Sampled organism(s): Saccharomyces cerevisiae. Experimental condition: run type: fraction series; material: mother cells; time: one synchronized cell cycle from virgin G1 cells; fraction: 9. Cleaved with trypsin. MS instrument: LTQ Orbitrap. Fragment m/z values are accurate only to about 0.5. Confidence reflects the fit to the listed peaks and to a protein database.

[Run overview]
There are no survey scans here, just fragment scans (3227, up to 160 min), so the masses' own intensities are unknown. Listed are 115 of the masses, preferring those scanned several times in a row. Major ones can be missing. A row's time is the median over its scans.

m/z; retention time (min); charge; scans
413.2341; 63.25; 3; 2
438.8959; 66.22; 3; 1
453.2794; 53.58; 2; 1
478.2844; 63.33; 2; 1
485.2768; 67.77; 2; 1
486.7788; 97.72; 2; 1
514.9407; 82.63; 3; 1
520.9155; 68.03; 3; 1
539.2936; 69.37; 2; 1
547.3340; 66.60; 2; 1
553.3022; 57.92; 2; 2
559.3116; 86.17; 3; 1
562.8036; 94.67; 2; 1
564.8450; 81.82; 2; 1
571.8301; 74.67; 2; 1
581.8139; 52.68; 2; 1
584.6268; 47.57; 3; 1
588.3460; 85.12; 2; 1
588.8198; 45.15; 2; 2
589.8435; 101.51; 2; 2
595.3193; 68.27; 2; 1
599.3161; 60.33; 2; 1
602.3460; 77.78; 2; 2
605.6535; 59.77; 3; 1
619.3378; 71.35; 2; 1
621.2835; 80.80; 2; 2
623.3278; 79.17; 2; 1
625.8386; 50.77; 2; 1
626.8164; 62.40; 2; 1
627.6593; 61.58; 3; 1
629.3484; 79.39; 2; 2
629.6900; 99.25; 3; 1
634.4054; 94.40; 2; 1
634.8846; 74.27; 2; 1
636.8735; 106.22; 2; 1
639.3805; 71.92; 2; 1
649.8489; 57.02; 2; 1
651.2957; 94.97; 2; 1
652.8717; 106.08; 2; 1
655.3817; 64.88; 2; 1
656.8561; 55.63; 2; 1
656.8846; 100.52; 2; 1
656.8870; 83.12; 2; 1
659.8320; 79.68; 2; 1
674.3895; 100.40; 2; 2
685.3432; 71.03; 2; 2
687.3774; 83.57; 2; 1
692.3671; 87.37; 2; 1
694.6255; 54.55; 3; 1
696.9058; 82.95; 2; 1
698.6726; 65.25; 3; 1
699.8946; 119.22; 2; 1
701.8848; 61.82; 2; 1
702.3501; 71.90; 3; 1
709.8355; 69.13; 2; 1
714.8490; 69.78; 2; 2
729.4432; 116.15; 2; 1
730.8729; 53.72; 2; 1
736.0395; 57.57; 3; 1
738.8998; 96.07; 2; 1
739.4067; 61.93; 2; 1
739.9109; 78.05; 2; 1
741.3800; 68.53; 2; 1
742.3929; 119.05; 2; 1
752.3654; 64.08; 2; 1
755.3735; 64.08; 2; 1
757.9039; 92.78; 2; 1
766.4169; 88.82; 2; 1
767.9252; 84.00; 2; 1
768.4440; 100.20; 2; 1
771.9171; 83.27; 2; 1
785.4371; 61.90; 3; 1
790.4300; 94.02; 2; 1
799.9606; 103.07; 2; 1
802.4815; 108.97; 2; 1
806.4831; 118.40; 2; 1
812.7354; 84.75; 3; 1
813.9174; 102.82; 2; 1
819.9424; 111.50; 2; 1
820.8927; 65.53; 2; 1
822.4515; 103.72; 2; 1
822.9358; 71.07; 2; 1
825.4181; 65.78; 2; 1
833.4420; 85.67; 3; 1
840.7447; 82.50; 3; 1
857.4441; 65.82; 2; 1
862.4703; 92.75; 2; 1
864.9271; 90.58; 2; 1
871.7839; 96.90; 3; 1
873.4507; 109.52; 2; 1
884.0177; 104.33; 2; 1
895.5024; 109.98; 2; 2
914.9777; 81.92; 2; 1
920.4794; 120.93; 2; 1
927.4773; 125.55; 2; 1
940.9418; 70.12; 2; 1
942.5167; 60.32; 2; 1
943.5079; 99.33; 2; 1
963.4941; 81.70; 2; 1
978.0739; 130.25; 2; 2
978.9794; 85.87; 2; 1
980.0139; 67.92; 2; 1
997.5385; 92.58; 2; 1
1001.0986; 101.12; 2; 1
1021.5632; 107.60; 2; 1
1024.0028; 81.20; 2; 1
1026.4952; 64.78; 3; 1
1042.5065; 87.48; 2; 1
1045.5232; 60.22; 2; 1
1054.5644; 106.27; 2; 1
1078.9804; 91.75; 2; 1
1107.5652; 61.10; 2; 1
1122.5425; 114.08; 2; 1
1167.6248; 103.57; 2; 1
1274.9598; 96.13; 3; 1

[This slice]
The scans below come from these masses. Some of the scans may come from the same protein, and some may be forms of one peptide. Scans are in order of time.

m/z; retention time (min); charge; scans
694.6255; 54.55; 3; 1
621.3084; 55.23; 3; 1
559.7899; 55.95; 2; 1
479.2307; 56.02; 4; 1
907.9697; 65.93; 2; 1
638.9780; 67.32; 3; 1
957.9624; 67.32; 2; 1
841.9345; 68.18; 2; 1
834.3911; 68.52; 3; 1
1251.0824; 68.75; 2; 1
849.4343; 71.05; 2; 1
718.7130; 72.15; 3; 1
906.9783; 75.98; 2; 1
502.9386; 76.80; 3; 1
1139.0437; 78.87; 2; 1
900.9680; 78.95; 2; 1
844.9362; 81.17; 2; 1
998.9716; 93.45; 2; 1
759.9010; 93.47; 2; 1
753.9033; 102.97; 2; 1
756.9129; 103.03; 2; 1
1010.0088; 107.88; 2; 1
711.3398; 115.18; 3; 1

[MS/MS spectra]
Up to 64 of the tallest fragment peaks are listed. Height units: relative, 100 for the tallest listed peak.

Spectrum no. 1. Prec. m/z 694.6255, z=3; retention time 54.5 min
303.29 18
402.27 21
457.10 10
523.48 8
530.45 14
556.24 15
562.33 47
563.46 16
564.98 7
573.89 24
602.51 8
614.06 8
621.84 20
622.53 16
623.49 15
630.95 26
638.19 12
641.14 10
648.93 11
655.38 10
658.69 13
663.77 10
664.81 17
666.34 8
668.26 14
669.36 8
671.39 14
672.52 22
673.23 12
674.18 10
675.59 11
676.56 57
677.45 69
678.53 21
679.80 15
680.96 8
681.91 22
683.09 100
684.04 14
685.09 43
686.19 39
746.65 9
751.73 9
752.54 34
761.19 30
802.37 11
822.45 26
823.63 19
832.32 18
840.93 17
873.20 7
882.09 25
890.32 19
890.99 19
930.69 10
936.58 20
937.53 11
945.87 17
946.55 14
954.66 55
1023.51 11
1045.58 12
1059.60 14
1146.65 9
Peaks accounted for:
303.29: y2 +QR
402.27: y3 +V
562.33: y4 +C(cam)
822.45: y6 +EM
936.58: y7 +N
1023.51: y8 +S
641.14: y10++ +QE
556.24: b5
655.38: b6 +V
802.37: b7 +F
1059.60: b9 +QE
530.45: b9++
1146.65: b10 +S
573.89: b10++
630.95: b11++ +N
761.19: b13++ +EM
840.93: b14++ +C(cam)
954.66: b16++ +VQ
564.98: b10-H2O++
621.84: b11-H2O++
563.46: y4 isotope
937.53: y7 isotope
Best match: SGNC(cam)HVFQESNEMC(cam)VQR
Confidence: secure, 99%
From: tRNA wybutosine-synthesizing protein 2 (TRM12, Q04235)

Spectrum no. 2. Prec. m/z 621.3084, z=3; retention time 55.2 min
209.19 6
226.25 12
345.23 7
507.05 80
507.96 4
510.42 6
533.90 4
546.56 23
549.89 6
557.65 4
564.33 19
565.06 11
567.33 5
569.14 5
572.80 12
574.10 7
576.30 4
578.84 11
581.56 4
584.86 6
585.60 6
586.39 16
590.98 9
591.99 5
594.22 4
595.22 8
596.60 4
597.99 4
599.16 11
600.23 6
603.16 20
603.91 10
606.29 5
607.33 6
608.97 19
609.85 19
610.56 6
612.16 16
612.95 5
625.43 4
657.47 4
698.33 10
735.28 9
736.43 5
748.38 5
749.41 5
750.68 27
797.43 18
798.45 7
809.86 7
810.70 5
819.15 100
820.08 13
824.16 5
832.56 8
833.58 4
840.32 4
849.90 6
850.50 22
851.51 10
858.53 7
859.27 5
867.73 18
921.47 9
Peaks accounted for:
698.33: y5
797.43: y6 +V
507.05: y8++ +SK
564.33: y9++ +D
657.47: y11++ +AD
750.68: y13++ +GE
819.15: y14++ +H
546.56: y14+++
867.73: y15++ +P
578.84: y15+++
226.25: b2 +KP
735.28: b7
850.50: b8 +D
345.23: b3-H2O
572.80: b15+++ or y15-H2O+++
736.43: b7 isotope
798.45: y6 isotope
851.51: b8 isotope
Best match: KPHGEADDSKVEQFFK
Confidence: secure, 99%
From: Glucose-6-phosphate 1-dehydrogenase (ZWF1, P11412)

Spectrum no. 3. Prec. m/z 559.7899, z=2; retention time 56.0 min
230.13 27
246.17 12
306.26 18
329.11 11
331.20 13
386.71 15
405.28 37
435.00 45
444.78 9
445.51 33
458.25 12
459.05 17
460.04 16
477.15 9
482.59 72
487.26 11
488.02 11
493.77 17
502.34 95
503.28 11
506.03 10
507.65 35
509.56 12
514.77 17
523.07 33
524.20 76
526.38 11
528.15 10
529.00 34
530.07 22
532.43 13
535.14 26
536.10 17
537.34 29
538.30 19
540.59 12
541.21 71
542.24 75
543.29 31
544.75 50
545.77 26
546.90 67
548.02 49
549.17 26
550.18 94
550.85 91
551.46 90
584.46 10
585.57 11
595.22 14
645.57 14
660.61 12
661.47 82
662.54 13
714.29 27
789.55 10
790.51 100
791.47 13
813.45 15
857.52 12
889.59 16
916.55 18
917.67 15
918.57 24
Peaks accounted for:
524.20: y4
661.47: y5 +H
790.51: y6 +E
889.59: y7 +V
445.51: y7++
502.34: y8++ +N
230.13: b2 +DN
329.11: b3 +V
458.25: b4 +E
595.22: b5 +H
550.85: precursor-H2O++
662.54: y5 isotope
791.47: y6 isotope
Best match: DNVEHLVMR(+6)
Confidence: secure, 98%
From: 26S proteasome regulatory subunit RPN9 (RPN9, Q04062)

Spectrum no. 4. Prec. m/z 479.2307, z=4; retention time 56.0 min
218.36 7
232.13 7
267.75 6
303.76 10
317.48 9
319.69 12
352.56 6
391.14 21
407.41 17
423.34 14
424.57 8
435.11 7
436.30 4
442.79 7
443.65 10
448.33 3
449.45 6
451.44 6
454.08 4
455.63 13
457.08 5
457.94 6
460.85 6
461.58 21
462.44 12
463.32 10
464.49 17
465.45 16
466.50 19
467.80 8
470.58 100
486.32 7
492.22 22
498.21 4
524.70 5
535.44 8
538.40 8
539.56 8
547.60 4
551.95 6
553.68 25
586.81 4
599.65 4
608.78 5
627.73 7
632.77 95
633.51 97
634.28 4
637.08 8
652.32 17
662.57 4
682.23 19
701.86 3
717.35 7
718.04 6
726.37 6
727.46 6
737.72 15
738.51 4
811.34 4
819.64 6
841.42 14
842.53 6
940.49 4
Peaks accounted for:
423.34: y3 +FEK
538.40: y4 +D
726.37: y6 +TS
841.42: y7 +D
940.49: y8 +V
470.58: y8++
539.56: y9++ +H
632.77: y11++ +SV
682.23: y12++ +V
717.35: y13++ +A
633.51: b6-H2O
842.53: y7 isotope
Best match: QQSHAVSVHVDTSDFEK
Confidence: secure, 99%
From: Cystathionine beta-lyase (STR3, P53101)

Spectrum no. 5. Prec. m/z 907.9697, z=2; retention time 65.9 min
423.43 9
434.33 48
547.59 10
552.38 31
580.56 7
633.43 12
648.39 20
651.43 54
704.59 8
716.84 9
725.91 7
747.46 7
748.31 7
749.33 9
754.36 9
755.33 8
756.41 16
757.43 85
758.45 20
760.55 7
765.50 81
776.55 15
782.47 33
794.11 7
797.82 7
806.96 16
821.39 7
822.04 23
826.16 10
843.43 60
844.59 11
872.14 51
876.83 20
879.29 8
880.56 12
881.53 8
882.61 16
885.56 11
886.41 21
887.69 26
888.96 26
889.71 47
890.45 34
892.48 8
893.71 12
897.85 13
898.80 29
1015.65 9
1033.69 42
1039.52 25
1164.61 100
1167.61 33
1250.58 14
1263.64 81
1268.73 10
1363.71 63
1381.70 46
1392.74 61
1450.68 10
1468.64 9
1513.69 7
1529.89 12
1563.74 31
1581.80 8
Peaks accounted for:
434.33: y4
547.59: y5 +I
648.39: y6 +T
776.55: y7 +Q
1033.69: y9 +EQ
1164.61: y10 +M
1263.64: y11 +V
1392.74: y12 +E
1529.89: y13 +H
765.50: y13++
822.04: y14++ +I
423.43: b4
552.38: b5 +E
651.43: b6 +V
782.47: b7 +M
1039.52: b9 +EQ
1167.61: b10 +Q
1268.73: b11 +T
1381.70: b12 +I
1468.64: b13 +S
1581.80: b14 +I
1015.65: y9-H2O
756.41: y13-H2O++
633.43: b6-H2O
1250.58: b11-H2O
1363.71: b12-H2O
1450.68: b13-H2O
725.91: b13-H2O++
754.36: a7
Best match: TAIHEVMEQQTISISK
Confidence: secure, 99%
From: DNA replication licensing factor MCM7 (MCM7, P38132)

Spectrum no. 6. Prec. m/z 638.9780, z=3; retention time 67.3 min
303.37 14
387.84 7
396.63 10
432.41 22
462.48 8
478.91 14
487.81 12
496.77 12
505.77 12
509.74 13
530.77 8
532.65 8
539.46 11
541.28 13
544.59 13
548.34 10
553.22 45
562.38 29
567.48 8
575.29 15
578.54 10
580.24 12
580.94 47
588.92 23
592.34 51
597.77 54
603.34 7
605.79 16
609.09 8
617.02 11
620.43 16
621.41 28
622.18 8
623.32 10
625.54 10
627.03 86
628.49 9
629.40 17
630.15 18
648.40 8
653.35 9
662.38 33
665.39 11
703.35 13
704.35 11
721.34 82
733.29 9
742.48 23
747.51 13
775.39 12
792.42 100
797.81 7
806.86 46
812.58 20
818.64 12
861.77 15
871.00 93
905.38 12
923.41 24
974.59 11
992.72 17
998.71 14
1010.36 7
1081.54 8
Peaks accounted for:
303.37: y2 +QR
432.41: y3 +E
592.34: y4 +C(cam)
721.34: y5 +E
792.42: y6 +A
923.41: y7 +M
462.48: y7++
1010.36: y8 +S
505.77: y8++
747.51: b7
818.64: b8 +A
992.72: b10 +SS
562.38: b11++ +M
597.77: b12++ +A
662.38: b13++ +E
742.48: b14++ +C(cam)
806.86: b15++ +E
871.00: b16++ +Q
575.29: y4-NH3
703.35: y5-H2O
775.39: y6-NH3
974.59: b10-H2O
487.81: b10-H2O++
588.92: b12-H2O++
797.81: b15-H2O++
496.77: b10++ or y8-H2O++
Best match: VGHINIIASSMAEC(cam)EQR
Confidence: secure, 99%
From: Phosphoribosylaminoimidazole carboxylase (ADE2, P21264)

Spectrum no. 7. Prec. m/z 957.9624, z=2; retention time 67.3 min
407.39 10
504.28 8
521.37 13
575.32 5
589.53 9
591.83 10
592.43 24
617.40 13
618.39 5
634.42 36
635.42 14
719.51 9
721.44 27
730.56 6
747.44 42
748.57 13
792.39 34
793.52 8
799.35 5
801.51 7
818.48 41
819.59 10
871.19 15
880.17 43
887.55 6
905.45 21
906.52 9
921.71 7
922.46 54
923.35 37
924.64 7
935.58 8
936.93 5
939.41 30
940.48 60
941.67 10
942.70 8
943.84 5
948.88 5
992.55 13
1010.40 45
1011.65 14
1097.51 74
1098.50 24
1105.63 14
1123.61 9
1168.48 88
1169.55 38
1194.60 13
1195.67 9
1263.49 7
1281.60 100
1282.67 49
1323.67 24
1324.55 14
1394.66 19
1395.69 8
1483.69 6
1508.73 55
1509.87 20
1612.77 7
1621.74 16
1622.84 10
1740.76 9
Same neutral mass as scan 6, at another charge and at about the same time. The peaks in common include that scan's b7, b8, b10, y4, y5, y6 and y8.
Peaks accounted for:
592.43: y4
721.44: y5 +E
792.39: y6 +A
1010.40: y8 +SM
1097.51: y9 +S
1168.48: y10 +A
1281.60: y11 +I
1394.66: y12 +I
1508.73: y13 +N
1621.74: y14 +I
880.17: y15++ +H
407.39: b4
521.37: b5 +N
634.42: b6 +I
747.44: b7 +I
818.48: b8 +A
905.45: b9 +S
992.55: b10 +S
1123.61: b11 +M
1194.60: b12 +A
1323.67: b13 +E
1483.69: b14 +C(cam)
1612.77: b15 +E
1740.76: b16 +Q
575.32: y4-NH3
1263.49: y11-H2O
504.28: b5-NH3
617.40: b6-NH3
730.56: b7-NH3
801.51: b8-NH3
887.55: b9-H2O
1105.63: b11-H2O
719.51: a7
871.19: b16++ or y15-H2O++
948.88: precursor-H2O++
618.39: b6-NH3 isotope
635.42: b6 isotope
748.57: b7 isotope
793.52: y6 isotope
819.59: b8 isotope
906.52: b9 isotope
1098.50: y9 isotope
1169.55: y10 isotope
1195.67: b12 isotope
1282.67: y11 isotope
1324.55: b13 isotope
1395.69: y12 isotope
1509.87: y13 isotope
1622.84: y14 isotope
Best match: VGHINIIASSMAEC(cam)EQR
Confidence: secure, 99%
From: Phosphoribosylaminoimidazole carboxylase (ADE2, P21264)

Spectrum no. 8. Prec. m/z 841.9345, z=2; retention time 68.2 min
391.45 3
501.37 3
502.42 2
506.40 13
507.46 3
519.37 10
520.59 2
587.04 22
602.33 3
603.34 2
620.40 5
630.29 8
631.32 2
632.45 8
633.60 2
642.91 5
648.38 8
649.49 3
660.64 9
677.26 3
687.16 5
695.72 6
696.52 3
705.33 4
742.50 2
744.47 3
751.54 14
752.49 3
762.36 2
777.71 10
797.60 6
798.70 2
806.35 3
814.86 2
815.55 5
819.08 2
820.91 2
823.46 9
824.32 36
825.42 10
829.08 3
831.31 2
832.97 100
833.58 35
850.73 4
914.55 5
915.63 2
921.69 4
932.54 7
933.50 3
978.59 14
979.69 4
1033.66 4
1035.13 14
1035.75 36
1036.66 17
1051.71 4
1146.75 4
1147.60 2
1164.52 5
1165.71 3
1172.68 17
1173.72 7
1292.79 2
Peaks accounted for:
751.54: y6
850.73: y7 +V
921.69: y8 +A
978.59: y9 +G
1035.75: y10 +G
1172.68: y11 +H
587.04: y11++
660.64: y12++ +F
777.71: y14++ +YA
648.38: b5
705.33: b6 +G
762.36: b7 +G
932.54: b9 +AV
630.29: b5-H2O
744.47: b7-H2O
815.55: b8-H2O
914.55: b9-H2O
677.26: a6
832.97: precursor-H2O++
631.32: b5-H2O isotope
649.49: b5 isotope
752.49: y6 isotope
915.63: b9-H2O isotope
933.50: b9 isotope
979.69: y9 isotope
1036.66: y10 isotope
1173.72: y11 isotope
Best match: EYAFHGGAVLIQSER(+6)
Confidence: secure, 99%
From: UPF0303 protein YBR137W (YBR137W, P38276)

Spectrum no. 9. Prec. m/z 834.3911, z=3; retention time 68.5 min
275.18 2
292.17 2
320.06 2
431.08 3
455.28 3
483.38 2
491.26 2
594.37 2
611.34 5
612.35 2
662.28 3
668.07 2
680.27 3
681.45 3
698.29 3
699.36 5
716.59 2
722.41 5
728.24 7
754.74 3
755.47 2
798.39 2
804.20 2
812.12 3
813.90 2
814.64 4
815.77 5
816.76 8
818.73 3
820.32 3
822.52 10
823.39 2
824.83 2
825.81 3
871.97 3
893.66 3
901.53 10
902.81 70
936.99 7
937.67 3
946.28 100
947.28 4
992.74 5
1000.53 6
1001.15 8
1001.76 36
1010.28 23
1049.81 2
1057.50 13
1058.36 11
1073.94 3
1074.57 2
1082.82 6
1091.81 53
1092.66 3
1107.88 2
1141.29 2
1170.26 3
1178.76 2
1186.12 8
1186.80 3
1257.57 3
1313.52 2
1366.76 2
Peaks accounted for:
491.26: y5
699.36: y7 +AH
901.53: y9 +SD
1000.53: y10 +V
1057.50: y11 +G
1257.57: y13 +SI
902.81: y18++
946.28: y19++ +S
1010.28: y20++ +Q
1091.81: y21++ +Y
483.38: b4
698.29: b6 +QS
1001.15: y20-H2O++
594.37: b5-NH3
292.17: a3
455.28: a4
Best match: YGVYQSPAQSYSIGVSDAHAASDK
Confidence: secure, 99%
From: Eisosome protein 1 (EIS1, Q05050)

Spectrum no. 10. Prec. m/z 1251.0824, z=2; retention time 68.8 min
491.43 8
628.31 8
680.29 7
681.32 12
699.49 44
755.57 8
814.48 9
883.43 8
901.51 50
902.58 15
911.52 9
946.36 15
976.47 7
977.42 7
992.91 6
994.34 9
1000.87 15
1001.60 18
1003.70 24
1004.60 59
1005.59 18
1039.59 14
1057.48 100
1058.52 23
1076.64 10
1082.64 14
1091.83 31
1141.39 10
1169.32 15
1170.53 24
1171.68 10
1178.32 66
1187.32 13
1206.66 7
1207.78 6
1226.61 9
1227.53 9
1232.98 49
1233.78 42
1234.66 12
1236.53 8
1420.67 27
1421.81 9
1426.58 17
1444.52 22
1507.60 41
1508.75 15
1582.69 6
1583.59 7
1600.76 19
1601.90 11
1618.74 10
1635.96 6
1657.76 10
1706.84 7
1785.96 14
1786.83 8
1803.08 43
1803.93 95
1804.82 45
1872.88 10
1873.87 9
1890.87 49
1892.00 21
The same neutral mass as scan 9, at another charge and at about the same time. Recurring here: scan 9's y5, y7, y9, y11 and y21++.
Peaks accounted for:
491.43: y5
628.31: y6 +H
699.49: y7 +A
814.48: y8 +D
901.51: y9 +S
1057.48: y11 +GV
1170.53: y12 +I
1420.67: y14 +YS
1507.60: y15 +S
1635.96: y16 +Q
1706.84: y17 +A
1803.93: y18 +P
1890.87: y19 +S
1091.83: y21++ +YQ
1141.39: y22++ +V
994.34: b9
1444.52: b13
1600.76: b15 +GV
1178.32: b23++
883.43: y9-H2O
1039.59: y11-H2O
1618.74: y16-NH3
1872.88: y19-H2O
1082.64: y21-H2O++
680.29: b6-H2O
976.47: b9-H2O
1226.61: b11-H2O
1227.53: b11-NH3
1426.58: b13-H2O
1582.69: b15-H2O
1583.59: b15-NH3
681.32: b6-NH3 or y7-H2O
1785.96: y18-H2O or b17-NH3
1058.52: y11 isotope
1171.68: y12 isotope
1421.81: y14 isotope
1508.75: y15 isotope
1601.90: b15 isotope
1804.82: y18 isotope
1892.00: y19 isotope
Best match: YGVYQSPAQSYSIGVSDAHAASDK
Confidence: secure, 99%
From: Eisosome protein 1 (EIS1, Q05050)

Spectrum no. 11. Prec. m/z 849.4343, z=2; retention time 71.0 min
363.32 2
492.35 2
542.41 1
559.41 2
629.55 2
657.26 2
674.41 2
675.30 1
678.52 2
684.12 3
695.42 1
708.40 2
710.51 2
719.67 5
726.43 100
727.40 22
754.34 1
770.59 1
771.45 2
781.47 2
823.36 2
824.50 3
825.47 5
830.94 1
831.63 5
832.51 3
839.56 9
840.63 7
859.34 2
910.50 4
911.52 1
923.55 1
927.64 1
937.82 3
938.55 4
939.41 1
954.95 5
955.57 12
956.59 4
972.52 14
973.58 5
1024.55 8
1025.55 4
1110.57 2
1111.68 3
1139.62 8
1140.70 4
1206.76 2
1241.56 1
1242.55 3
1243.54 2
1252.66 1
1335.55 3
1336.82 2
Peaks accounted for:
363.32: y3 +STR
492.35: y4 +E
726.43: y6 +PH
839.56: y7 +I
910.50: y8 +A
1024.55: y9 +N
1139.62: y10 +D
559.41: b5
674.41: b6 +D
972.52: b9 +NAI
708.40: y6-H2O
955.57: b9-NH3
675.30: b6 isotope
727.40: y6 isotope
911.52: y8 isotope
956.59: b9-NH3 isotope
973.58: b9 isotope
1025.55: y9 isotope
1140.70: y10 isotope
Best match: FIANIDNAIPHESTR
Confidence: secure, 99%
From: Nuclear cap-binding protein complex subunit 1 (STO1, P34160)

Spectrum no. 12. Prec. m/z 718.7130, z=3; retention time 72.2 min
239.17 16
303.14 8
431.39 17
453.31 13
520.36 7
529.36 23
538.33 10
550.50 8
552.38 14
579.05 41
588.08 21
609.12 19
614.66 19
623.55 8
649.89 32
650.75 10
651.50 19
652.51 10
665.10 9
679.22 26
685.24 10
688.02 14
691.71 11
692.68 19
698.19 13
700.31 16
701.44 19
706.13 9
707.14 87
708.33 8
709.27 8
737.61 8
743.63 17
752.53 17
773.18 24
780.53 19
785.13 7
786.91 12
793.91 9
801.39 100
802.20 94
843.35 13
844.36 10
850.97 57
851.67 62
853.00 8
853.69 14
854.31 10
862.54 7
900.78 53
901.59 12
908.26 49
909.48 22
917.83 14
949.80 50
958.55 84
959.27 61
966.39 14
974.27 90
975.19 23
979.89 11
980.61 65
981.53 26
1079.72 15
Peaks accounted for:
550.50: y4
651.50: y5 +T
780.53: y6 +E
980.61: y8 +AE
1079.72: y9 +V
609.12: y10++ +H
737.61: y13++ +AVS
786.91: y14++ +V
908.26: y16++ +EI
958.55: y17++ +T
685.24: y18+++ +H
239.17: b2 +TH
851.67: b8
538.33: b10++ +SH
588.08: b11++ +V
623.55: b12++ +A
688.02: b13++ +E
529.36: b10-H2O++
579.05: b11-H2O++
614.66: b12-H2O++
743.63: b14-H2O++
752.53: b7 or b14++
981.53: y8 isotope
Best match: THTEIVAVSHVAEETLQQR(+6)
Confidence: secure, 99%
From: Transcription factor IIIB 70 kDa subunit (BRF1, P29056)

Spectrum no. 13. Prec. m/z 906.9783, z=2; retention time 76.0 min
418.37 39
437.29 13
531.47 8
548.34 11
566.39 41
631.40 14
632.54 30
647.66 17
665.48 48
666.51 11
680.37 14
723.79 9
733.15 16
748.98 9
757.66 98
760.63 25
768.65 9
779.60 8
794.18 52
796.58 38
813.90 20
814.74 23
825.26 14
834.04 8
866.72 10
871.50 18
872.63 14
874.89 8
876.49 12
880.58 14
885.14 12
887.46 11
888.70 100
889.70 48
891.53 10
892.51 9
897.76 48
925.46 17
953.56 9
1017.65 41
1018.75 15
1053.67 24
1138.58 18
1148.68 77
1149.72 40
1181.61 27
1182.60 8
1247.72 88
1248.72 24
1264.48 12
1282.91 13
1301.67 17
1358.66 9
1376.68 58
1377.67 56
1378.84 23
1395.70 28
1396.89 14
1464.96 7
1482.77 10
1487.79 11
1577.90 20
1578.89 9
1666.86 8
Peaks accounted for:
418.37: y4
531.47: y5 +I
632.54: y6 +T
760.63: y7 +Q
888.70: y8 +Q
1017.65: y9 +E
1148.68: y10 +M
1247.72: y11 +V
1376.68: y12 +E
757.66: y13++ +H
437.29: b4
566.39: b5 +E
665.48: b6 +V
796.58: b7 +M
925.46: b8 +E
1053.67: b9 +Q
1181.61: b10 +Q
1395.70: b12 +TI
1482.77: b13 +S
1666.86: b15 +IA
834.04: b15++
548.34: b5-H2O
779.60: b7-NH3
1464.96: b13-H2O
1577.90: b14-H2O
897.76: precursor-H2O++
666.51: b6 isotope
889.70: y8 isotope
1018.75: y9 isotope
1149.72: y10 isotope
1182.60: b10 isotope
1248.72: y11 isotope
1377.67: y12 isotope
1396.89: b12 isotope
Best match: SVLHEVMEQQTISIAK
Confidence: secure, 99%
From: DNA replication licensing factor MCM4 (MCM4, P30665)

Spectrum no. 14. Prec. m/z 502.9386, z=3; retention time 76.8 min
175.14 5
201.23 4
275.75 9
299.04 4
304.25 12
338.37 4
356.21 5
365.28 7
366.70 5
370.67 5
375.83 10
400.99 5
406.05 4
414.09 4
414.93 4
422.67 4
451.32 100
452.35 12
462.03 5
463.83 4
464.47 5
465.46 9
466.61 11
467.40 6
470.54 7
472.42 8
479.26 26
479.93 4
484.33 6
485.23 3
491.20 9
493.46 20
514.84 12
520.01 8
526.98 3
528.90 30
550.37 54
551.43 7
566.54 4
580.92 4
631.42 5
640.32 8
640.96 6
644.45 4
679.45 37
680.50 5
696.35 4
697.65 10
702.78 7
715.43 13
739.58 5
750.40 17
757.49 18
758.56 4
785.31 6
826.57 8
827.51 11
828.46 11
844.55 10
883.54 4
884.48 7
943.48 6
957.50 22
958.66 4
Peaks accounted for: none made
Best match: no reliable match

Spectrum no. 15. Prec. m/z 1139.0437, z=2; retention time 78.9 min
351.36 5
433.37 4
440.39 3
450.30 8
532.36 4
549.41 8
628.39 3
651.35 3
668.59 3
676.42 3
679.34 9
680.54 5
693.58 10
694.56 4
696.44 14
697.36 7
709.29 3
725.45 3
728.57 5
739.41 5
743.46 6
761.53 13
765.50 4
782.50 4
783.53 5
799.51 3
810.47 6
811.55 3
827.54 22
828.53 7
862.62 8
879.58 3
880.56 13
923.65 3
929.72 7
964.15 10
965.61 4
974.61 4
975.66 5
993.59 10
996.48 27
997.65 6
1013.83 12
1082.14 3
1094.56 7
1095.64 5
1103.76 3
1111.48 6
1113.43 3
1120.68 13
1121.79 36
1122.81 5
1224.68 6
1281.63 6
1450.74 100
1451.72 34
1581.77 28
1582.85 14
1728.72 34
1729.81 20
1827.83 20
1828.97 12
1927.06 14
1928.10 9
Peaks accounted for:
739.41: y7
996.48: y9 +KE
1111.48: y10 +D
1224.68: y11 +I
1450.74: y13 +PE
1581.77: y14 +M
1728.72: y15 +F
1927.06: y17 +VV
964.15: y17++
1013.83: y18++ +V
1082.14: y19++ +H
351.36: b3 +NHV
549.41: b5 +VV
696.44: b6 +F
827.54: b7 +M
1281.63: b11
1094.56: y10-NH3
782.50: y14-H2O++
433.37: b4-NH3
532.36: b5-NH3
679.34: b6-NH3
810.47: b7-NH3
799.51: a7
450.30: y4 or b4
1827.83: y16 or b16
697.36: b6 isotope
811.55: b7-NH3 isotope
828.53: b7 isotope
997.65: y9 isotope
1095.64: y10-NH3 isotope
1451.72: y13 isotope
1582.85: y14 isotope
1729.81: y15 isotope
1928.10: y17 isotope
Best match: NHVVVFMPEIDKETMGGSMR
Confidence: secure, 99%
From: CTP synthase 1 (URA7, P28274)

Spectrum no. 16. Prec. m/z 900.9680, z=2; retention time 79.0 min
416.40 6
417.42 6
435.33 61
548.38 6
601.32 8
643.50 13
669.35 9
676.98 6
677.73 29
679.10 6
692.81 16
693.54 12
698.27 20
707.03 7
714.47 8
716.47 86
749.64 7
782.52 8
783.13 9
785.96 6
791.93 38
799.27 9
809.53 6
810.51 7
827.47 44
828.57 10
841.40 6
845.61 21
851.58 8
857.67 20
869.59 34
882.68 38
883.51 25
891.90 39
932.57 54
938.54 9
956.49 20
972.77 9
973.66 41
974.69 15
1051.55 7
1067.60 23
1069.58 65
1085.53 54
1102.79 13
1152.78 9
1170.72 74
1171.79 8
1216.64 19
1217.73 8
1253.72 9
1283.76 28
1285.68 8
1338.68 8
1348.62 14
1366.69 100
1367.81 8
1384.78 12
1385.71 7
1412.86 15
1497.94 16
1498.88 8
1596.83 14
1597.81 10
Peaks accounted for:
435.33: y3 +PYR
548.38: y4 +I
716.47: y6 +PA
845.61: y7 +E
932.57: y8 +S
1069.58: y9 +H
1170.72: y10 +T
1283.76: y11 +I
1412.86: y12 +E
707.03: y12++
791.93: y14++ +GI
827.47: y15++ +A
869.59: b8
956.49: b9 +S
1085.53: b10 +E
1253.72: b12 +PA
1366.69: b13 +I
601.32: y5-H2O
1051.55: y9-H2O
1152.78: y10-H2O
783.13: y14-H2O++
714.47: b7-H2O
851.58: b8-H2O
938.54: b9-H2O
1067.60: b10-H2O
841.40: a8
1338.68: a13
891.90: precursor-H2O++
1171.79: y10 isotope
1367.81: b13 isotope
Best match: FAGIEITHSEPAIPYR
Confidence: secure, 99%
From: Ribosome assembly protein 1 (RIA1, P53893)

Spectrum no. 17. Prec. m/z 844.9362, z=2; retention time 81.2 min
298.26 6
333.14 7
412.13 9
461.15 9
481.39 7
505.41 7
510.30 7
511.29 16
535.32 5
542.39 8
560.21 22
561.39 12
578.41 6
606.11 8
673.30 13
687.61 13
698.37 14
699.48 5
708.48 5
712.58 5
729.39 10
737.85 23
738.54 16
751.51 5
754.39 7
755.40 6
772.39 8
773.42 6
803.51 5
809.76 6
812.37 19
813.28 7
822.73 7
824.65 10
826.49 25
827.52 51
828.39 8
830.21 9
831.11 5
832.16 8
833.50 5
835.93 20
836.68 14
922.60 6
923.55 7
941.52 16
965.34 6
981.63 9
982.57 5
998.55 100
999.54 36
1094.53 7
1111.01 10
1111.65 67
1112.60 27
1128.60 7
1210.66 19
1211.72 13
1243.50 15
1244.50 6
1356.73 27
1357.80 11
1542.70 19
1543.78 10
Peaks accounted for:
333.14: y2 +WK
561.39: y4 +DL
698.37: y5 +H
812.37: y6 +N
941.52: y7 +E
998.55: y8 +G
1111.65: y9 +I
1210.66: y10 +V
687.61: y11++ +Y
737.85: y12++ +T
578.41: b5
1128.60: b10
1243.50: b11 +D
1356.73: b12 +L
1542.70: b13 +W
923.55: y7-H2O
1094.53: y9-NH3
298.26: b3-H2O
461.15: b4-H2O
560.21: b5-H2O
673.30: b6-H2O
835.93: precursor-H2O++
699.48: y5 isotope
813.28: y6 isotope
999.54: y8 isotope
1112.60: y9 isotope
1211.72: y10 isotope
1244.50: b11 isotope
1357.80: b12 isotope
1543.78: b13 isotope
Best match: TLTYVIGENHDLWK
Confidence: secure, 99%
From: Inactive diphosphatase DCS2 (DCS2, Q12123)

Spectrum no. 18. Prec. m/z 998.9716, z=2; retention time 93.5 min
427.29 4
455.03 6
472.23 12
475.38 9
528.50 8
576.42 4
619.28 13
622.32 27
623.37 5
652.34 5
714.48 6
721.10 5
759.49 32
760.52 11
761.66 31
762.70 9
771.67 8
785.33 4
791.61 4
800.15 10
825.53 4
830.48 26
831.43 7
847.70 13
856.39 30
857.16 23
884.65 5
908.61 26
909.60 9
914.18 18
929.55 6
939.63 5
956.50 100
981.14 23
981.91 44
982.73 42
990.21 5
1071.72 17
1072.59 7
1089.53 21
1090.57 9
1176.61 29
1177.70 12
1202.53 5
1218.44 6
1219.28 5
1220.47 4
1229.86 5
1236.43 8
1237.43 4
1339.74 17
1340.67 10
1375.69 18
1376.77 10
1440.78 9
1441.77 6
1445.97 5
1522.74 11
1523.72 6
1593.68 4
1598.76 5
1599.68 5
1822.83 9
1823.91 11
Peaks accounted for:
475.38: y4
622.32: y5 +F
759.49: y6 +H
830.48: y7 +A
929.55: y8 +V
1089.53: y9 +C(cam)
1176.61: y10 +S
1339.74: y11 +Y
1440.78: y12 +T
721.10: y12++
771.67: y13++ +T
1598.76: y14 +G
800.15: y14++
856.39: y15++ +L
914.18: y16++ +D
908.61: b9
1375.69: b13
1522.74: b14 +F
1593.68: b15 +A
1822.83: b17 +ND
847.70: y15-H2O++
990.21: precursor-H2O++
623.37: y5 isotope
760.52: y6 isotope
831.43: y7 isotope
909.60: b9 isotope
1090.57: y9 isotope
1177.70: y10 isotope
1340.67: y11 isotope
1376.77: b13 isotope
1441.77: y12 isotope
1599.68: y14 isotope
1823.91: b17 isotope
Best match: GIDLGTTYSC(cam)VAHFANDR
Confidence: probable, 90%
From: Heat shock protein SSA1 (SSA1, P10591) (or a close relative)

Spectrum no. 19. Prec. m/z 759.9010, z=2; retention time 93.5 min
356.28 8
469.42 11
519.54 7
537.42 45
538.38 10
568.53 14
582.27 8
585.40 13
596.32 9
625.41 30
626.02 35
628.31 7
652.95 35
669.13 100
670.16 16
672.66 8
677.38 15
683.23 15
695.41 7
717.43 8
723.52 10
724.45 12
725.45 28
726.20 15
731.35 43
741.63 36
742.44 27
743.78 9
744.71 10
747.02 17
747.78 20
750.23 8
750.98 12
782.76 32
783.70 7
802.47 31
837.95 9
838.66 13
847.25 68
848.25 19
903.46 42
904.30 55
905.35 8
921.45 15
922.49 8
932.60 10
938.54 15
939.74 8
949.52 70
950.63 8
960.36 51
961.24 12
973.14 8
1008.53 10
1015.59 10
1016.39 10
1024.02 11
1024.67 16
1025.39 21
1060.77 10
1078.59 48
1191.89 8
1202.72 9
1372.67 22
Peaks accounted for:
731.35: y6
802.47: y7 +A
949.52: y8 +F
1078.59: y9 +E
596.32: y10++ +L
652.95: y11++ +L
717.43: b6
1202.72: b10
1372.67: b12 +GI
750.98: precursor-H2O++
950.63: y8 isotope
Best match: VDLLEFAYNHGIK
Confidence: secure, 99%
From: tRNA threonylcarbamoyladenosine dehydratase 2 (TCD2, P36101)

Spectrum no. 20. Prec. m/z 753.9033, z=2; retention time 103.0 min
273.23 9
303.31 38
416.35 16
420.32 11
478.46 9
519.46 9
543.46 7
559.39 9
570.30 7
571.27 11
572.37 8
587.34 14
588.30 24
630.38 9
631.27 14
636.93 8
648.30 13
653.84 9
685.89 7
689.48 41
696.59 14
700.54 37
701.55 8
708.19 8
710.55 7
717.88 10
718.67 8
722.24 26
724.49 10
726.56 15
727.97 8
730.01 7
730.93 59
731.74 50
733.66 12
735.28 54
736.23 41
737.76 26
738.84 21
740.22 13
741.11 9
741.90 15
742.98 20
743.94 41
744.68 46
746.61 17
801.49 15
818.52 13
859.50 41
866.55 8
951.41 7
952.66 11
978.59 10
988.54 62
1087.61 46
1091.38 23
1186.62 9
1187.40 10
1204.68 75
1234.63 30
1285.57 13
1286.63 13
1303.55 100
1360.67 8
Peaks accounted for:
303.31: y3 +VGK
416.35: y4 +I
689.48: y6 +C(cam)L
746.61: y7 +G
859.50: y8 +I
988.54: y9 +E
1087.61: y10 +V
1234.63: y11 +F
273.23: b3 +NSA
420.32: b4 +F
519.46: b5 +V
648.30: b6 +E
818.52: b8 +IG
978.59: b9 +C(cam)
1091.38: b10 +L
1204.68: b11 +I
1303.55: b12 +V
1360.67: b13 +G
630.38: b6-H2O
631.27: b6-NH3
801.49: b8-NH3
1186.62: b11-H2O
1285.57: b12-H2O
744.68: precursor-H2O++
Best match: NSAFVEIGC(cam)LIVGK
Confidence: secure, 99%
From: Importin beta-like protein KAP122 (KAP122, P32767)

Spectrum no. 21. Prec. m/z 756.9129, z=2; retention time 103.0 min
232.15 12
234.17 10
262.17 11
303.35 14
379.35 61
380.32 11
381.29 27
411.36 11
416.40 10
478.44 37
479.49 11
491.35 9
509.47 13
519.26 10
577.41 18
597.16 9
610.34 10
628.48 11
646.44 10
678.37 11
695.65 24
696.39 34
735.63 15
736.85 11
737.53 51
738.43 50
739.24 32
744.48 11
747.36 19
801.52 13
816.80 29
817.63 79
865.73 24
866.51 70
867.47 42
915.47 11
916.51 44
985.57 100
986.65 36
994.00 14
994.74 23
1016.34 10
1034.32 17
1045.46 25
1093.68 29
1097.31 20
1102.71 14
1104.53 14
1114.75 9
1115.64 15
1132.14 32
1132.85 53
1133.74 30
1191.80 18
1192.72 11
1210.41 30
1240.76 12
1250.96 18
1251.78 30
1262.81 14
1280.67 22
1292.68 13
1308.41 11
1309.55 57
Against scan 20, the neutral mass is about 6.02 Da heavier. Recurring here: that scan's b5. Shifted by that mass: scan 20's y6 to 695.65, y8 to 865.73, y9 to 994.74, y10 to 1093.68, y11 to 1240.76.
Peaks accounted for:
695.65: y6
865.73: y8 +IG
994.74: y9 +E
1093.68: y10 +V
1240.76: y11 +F
519.26: b5
735.63: y7-NH3
744.48: b7-NH3
801.52: b8-NH3
491.35: a5
Best match: NSAFVEIGC(cam)LIVGK(+6)
Confidence: uncertain, 55%
From: Importin beta-like protein KAP122 (KAP122, P32767), if the peptide is right

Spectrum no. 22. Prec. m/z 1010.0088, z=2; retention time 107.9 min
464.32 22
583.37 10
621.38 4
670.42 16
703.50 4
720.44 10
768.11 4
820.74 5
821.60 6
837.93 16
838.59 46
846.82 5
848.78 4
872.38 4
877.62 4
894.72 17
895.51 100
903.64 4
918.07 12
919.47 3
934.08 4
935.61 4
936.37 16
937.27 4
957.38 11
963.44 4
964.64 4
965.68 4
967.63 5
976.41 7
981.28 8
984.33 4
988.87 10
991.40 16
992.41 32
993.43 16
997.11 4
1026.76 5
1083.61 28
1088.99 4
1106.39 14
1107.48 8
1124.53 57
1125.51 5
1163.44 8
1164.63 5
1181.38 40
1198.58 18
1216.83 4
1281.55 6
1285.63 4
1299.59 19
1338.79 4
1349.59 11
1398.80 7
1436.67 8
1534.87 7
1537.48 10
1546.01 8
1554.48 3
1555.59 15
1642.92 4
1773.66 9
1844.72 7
Peaks accounted for:
583.37: y5
670.42: y6 +S
838.59: y8 +PA
895.51: y9 +G
1083.61: y11 +GM
1198.58: y12 +D
1299.59: y13 +T
1398.80: y14 +V
846.82: y16++ +FF
903.64: y17++ +I
621.38: b5
720.44: b6 +V
821.60: b7 +T
936.37: b8 +D
1124.53: b10 +GM
1181.38: b11 +G
1349.59: b13 +PA
1436.67: b14 +S
877.62: y9-H2O
1281.55: y13-H2O
837.93: y16-H2O++
894.72: y17-H2O++
703.50: b6-NH3
919.47: b8-NH3
976.41: b9-NH3
1163.44: b11-H2O
937.27: b8 isotope
1125.51: b10 isotope
Best match: NVIFFVTDGMGPASLSMAR(+6)
Confidence: secure, 99%
From: Repressible alkaline phosphatase (PHO8, P11491)

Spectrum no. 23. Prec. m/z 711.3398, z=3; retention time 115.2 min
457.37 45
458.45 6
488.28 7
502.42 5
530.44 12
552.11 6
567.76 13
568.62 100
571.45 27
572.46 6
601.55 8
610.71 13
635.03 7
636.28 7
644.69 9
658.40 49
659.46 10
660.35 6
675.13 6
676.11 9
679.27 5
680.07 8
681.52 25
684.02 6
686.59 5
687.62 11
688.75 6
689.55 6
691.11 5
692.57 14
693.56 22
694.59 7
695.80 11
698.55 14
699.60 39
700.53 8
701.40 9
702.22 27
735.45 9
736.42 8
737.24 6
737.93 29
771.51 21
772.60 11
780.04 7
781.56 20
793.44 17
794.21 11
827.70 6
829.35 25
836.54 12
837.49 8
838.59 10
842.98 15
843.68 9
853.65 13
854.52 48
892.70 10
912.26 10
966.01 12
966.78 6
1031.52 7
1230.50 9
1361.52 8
Peaks accounted for: none made
Best match: unassigned

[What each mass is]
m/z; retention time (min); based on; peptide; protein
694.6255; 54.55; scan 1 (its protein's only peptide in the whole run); SGNC(cam)HVFQESNEMC(cam)VQR; TRM12 (rests on one peptide)
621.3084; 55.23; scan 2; KPHGEADDSKVEQFFK; ZWF1
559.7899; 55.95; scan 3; DNVEHLVMR(+6); RPN9
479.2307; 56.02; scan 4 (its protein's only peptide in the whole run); QQSHAVSVHVDTSDFEK; STR3 (rests on one peptide)
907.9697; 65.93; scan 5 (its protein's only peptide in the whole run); TAIHEVMEQQTISISK; MCM7 (rests on one peptide)
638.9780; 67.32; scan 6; VGHINIIASSMAEC(cam)EQR; ADE2
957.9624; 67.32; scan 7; VGHINIIASSMAEC(cam)EQR; ADE2
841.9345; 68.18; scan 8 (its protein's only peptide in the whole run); EYAFHGGAVLIQSER(+6); YBR137W (rests on one peptide)
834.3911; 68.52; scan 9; YGVYQSPAQSYSIGVSDAHAASDK; EIS1
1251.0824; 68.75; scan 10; YGVYQSPAQSYSIGVSDAHAASDK; EIS1
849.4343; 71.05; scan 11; FIANIDNAIPHESTR; STO1
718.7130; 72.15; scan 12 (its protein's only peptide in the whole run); THTEIVAVSHVAEETLQQR(+6); BRF1 (rests on one peptide)
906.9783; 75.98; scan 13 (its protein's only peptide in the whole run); SVLHEVMEQQTISIAK; MCM4 (rests on one peptide)
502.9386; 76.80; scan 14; unassigned; -
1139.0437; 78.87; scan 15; NHVVVFMPEIDKETMGGSMR; URA7
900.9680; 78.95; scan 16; FAGIEITHSEPAIPYR; RIA1
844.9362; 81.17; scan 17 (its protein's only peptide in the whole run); TLTYVIGENHDLWK; DCS2 (rests on one peptide)
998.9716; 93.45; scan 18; GIDLGTTYSC(cam)VAHFANDR; SSA1 (or a close relative)
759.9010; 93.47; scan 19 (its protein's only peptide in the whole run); VDLLEFAYNHGIK; TCD2 (rests on one peptide)
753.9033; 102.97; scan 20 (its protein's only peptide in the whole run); NSAFVEIGC(cam)LIVGK; KAP122 (rests on one peptide)
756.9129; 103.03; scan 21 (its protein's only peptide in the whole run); NSAFVEIGC(cam)LIVGK(+6) (uncertain); KAP122, if the peptide is right (rests on one peptide)
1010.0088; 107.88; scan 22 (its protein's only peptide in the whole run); NVIFFVTDGMGPASLSMAR(+6); PHO8 (rests on one peptide)
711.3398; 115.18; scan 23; unassigned; -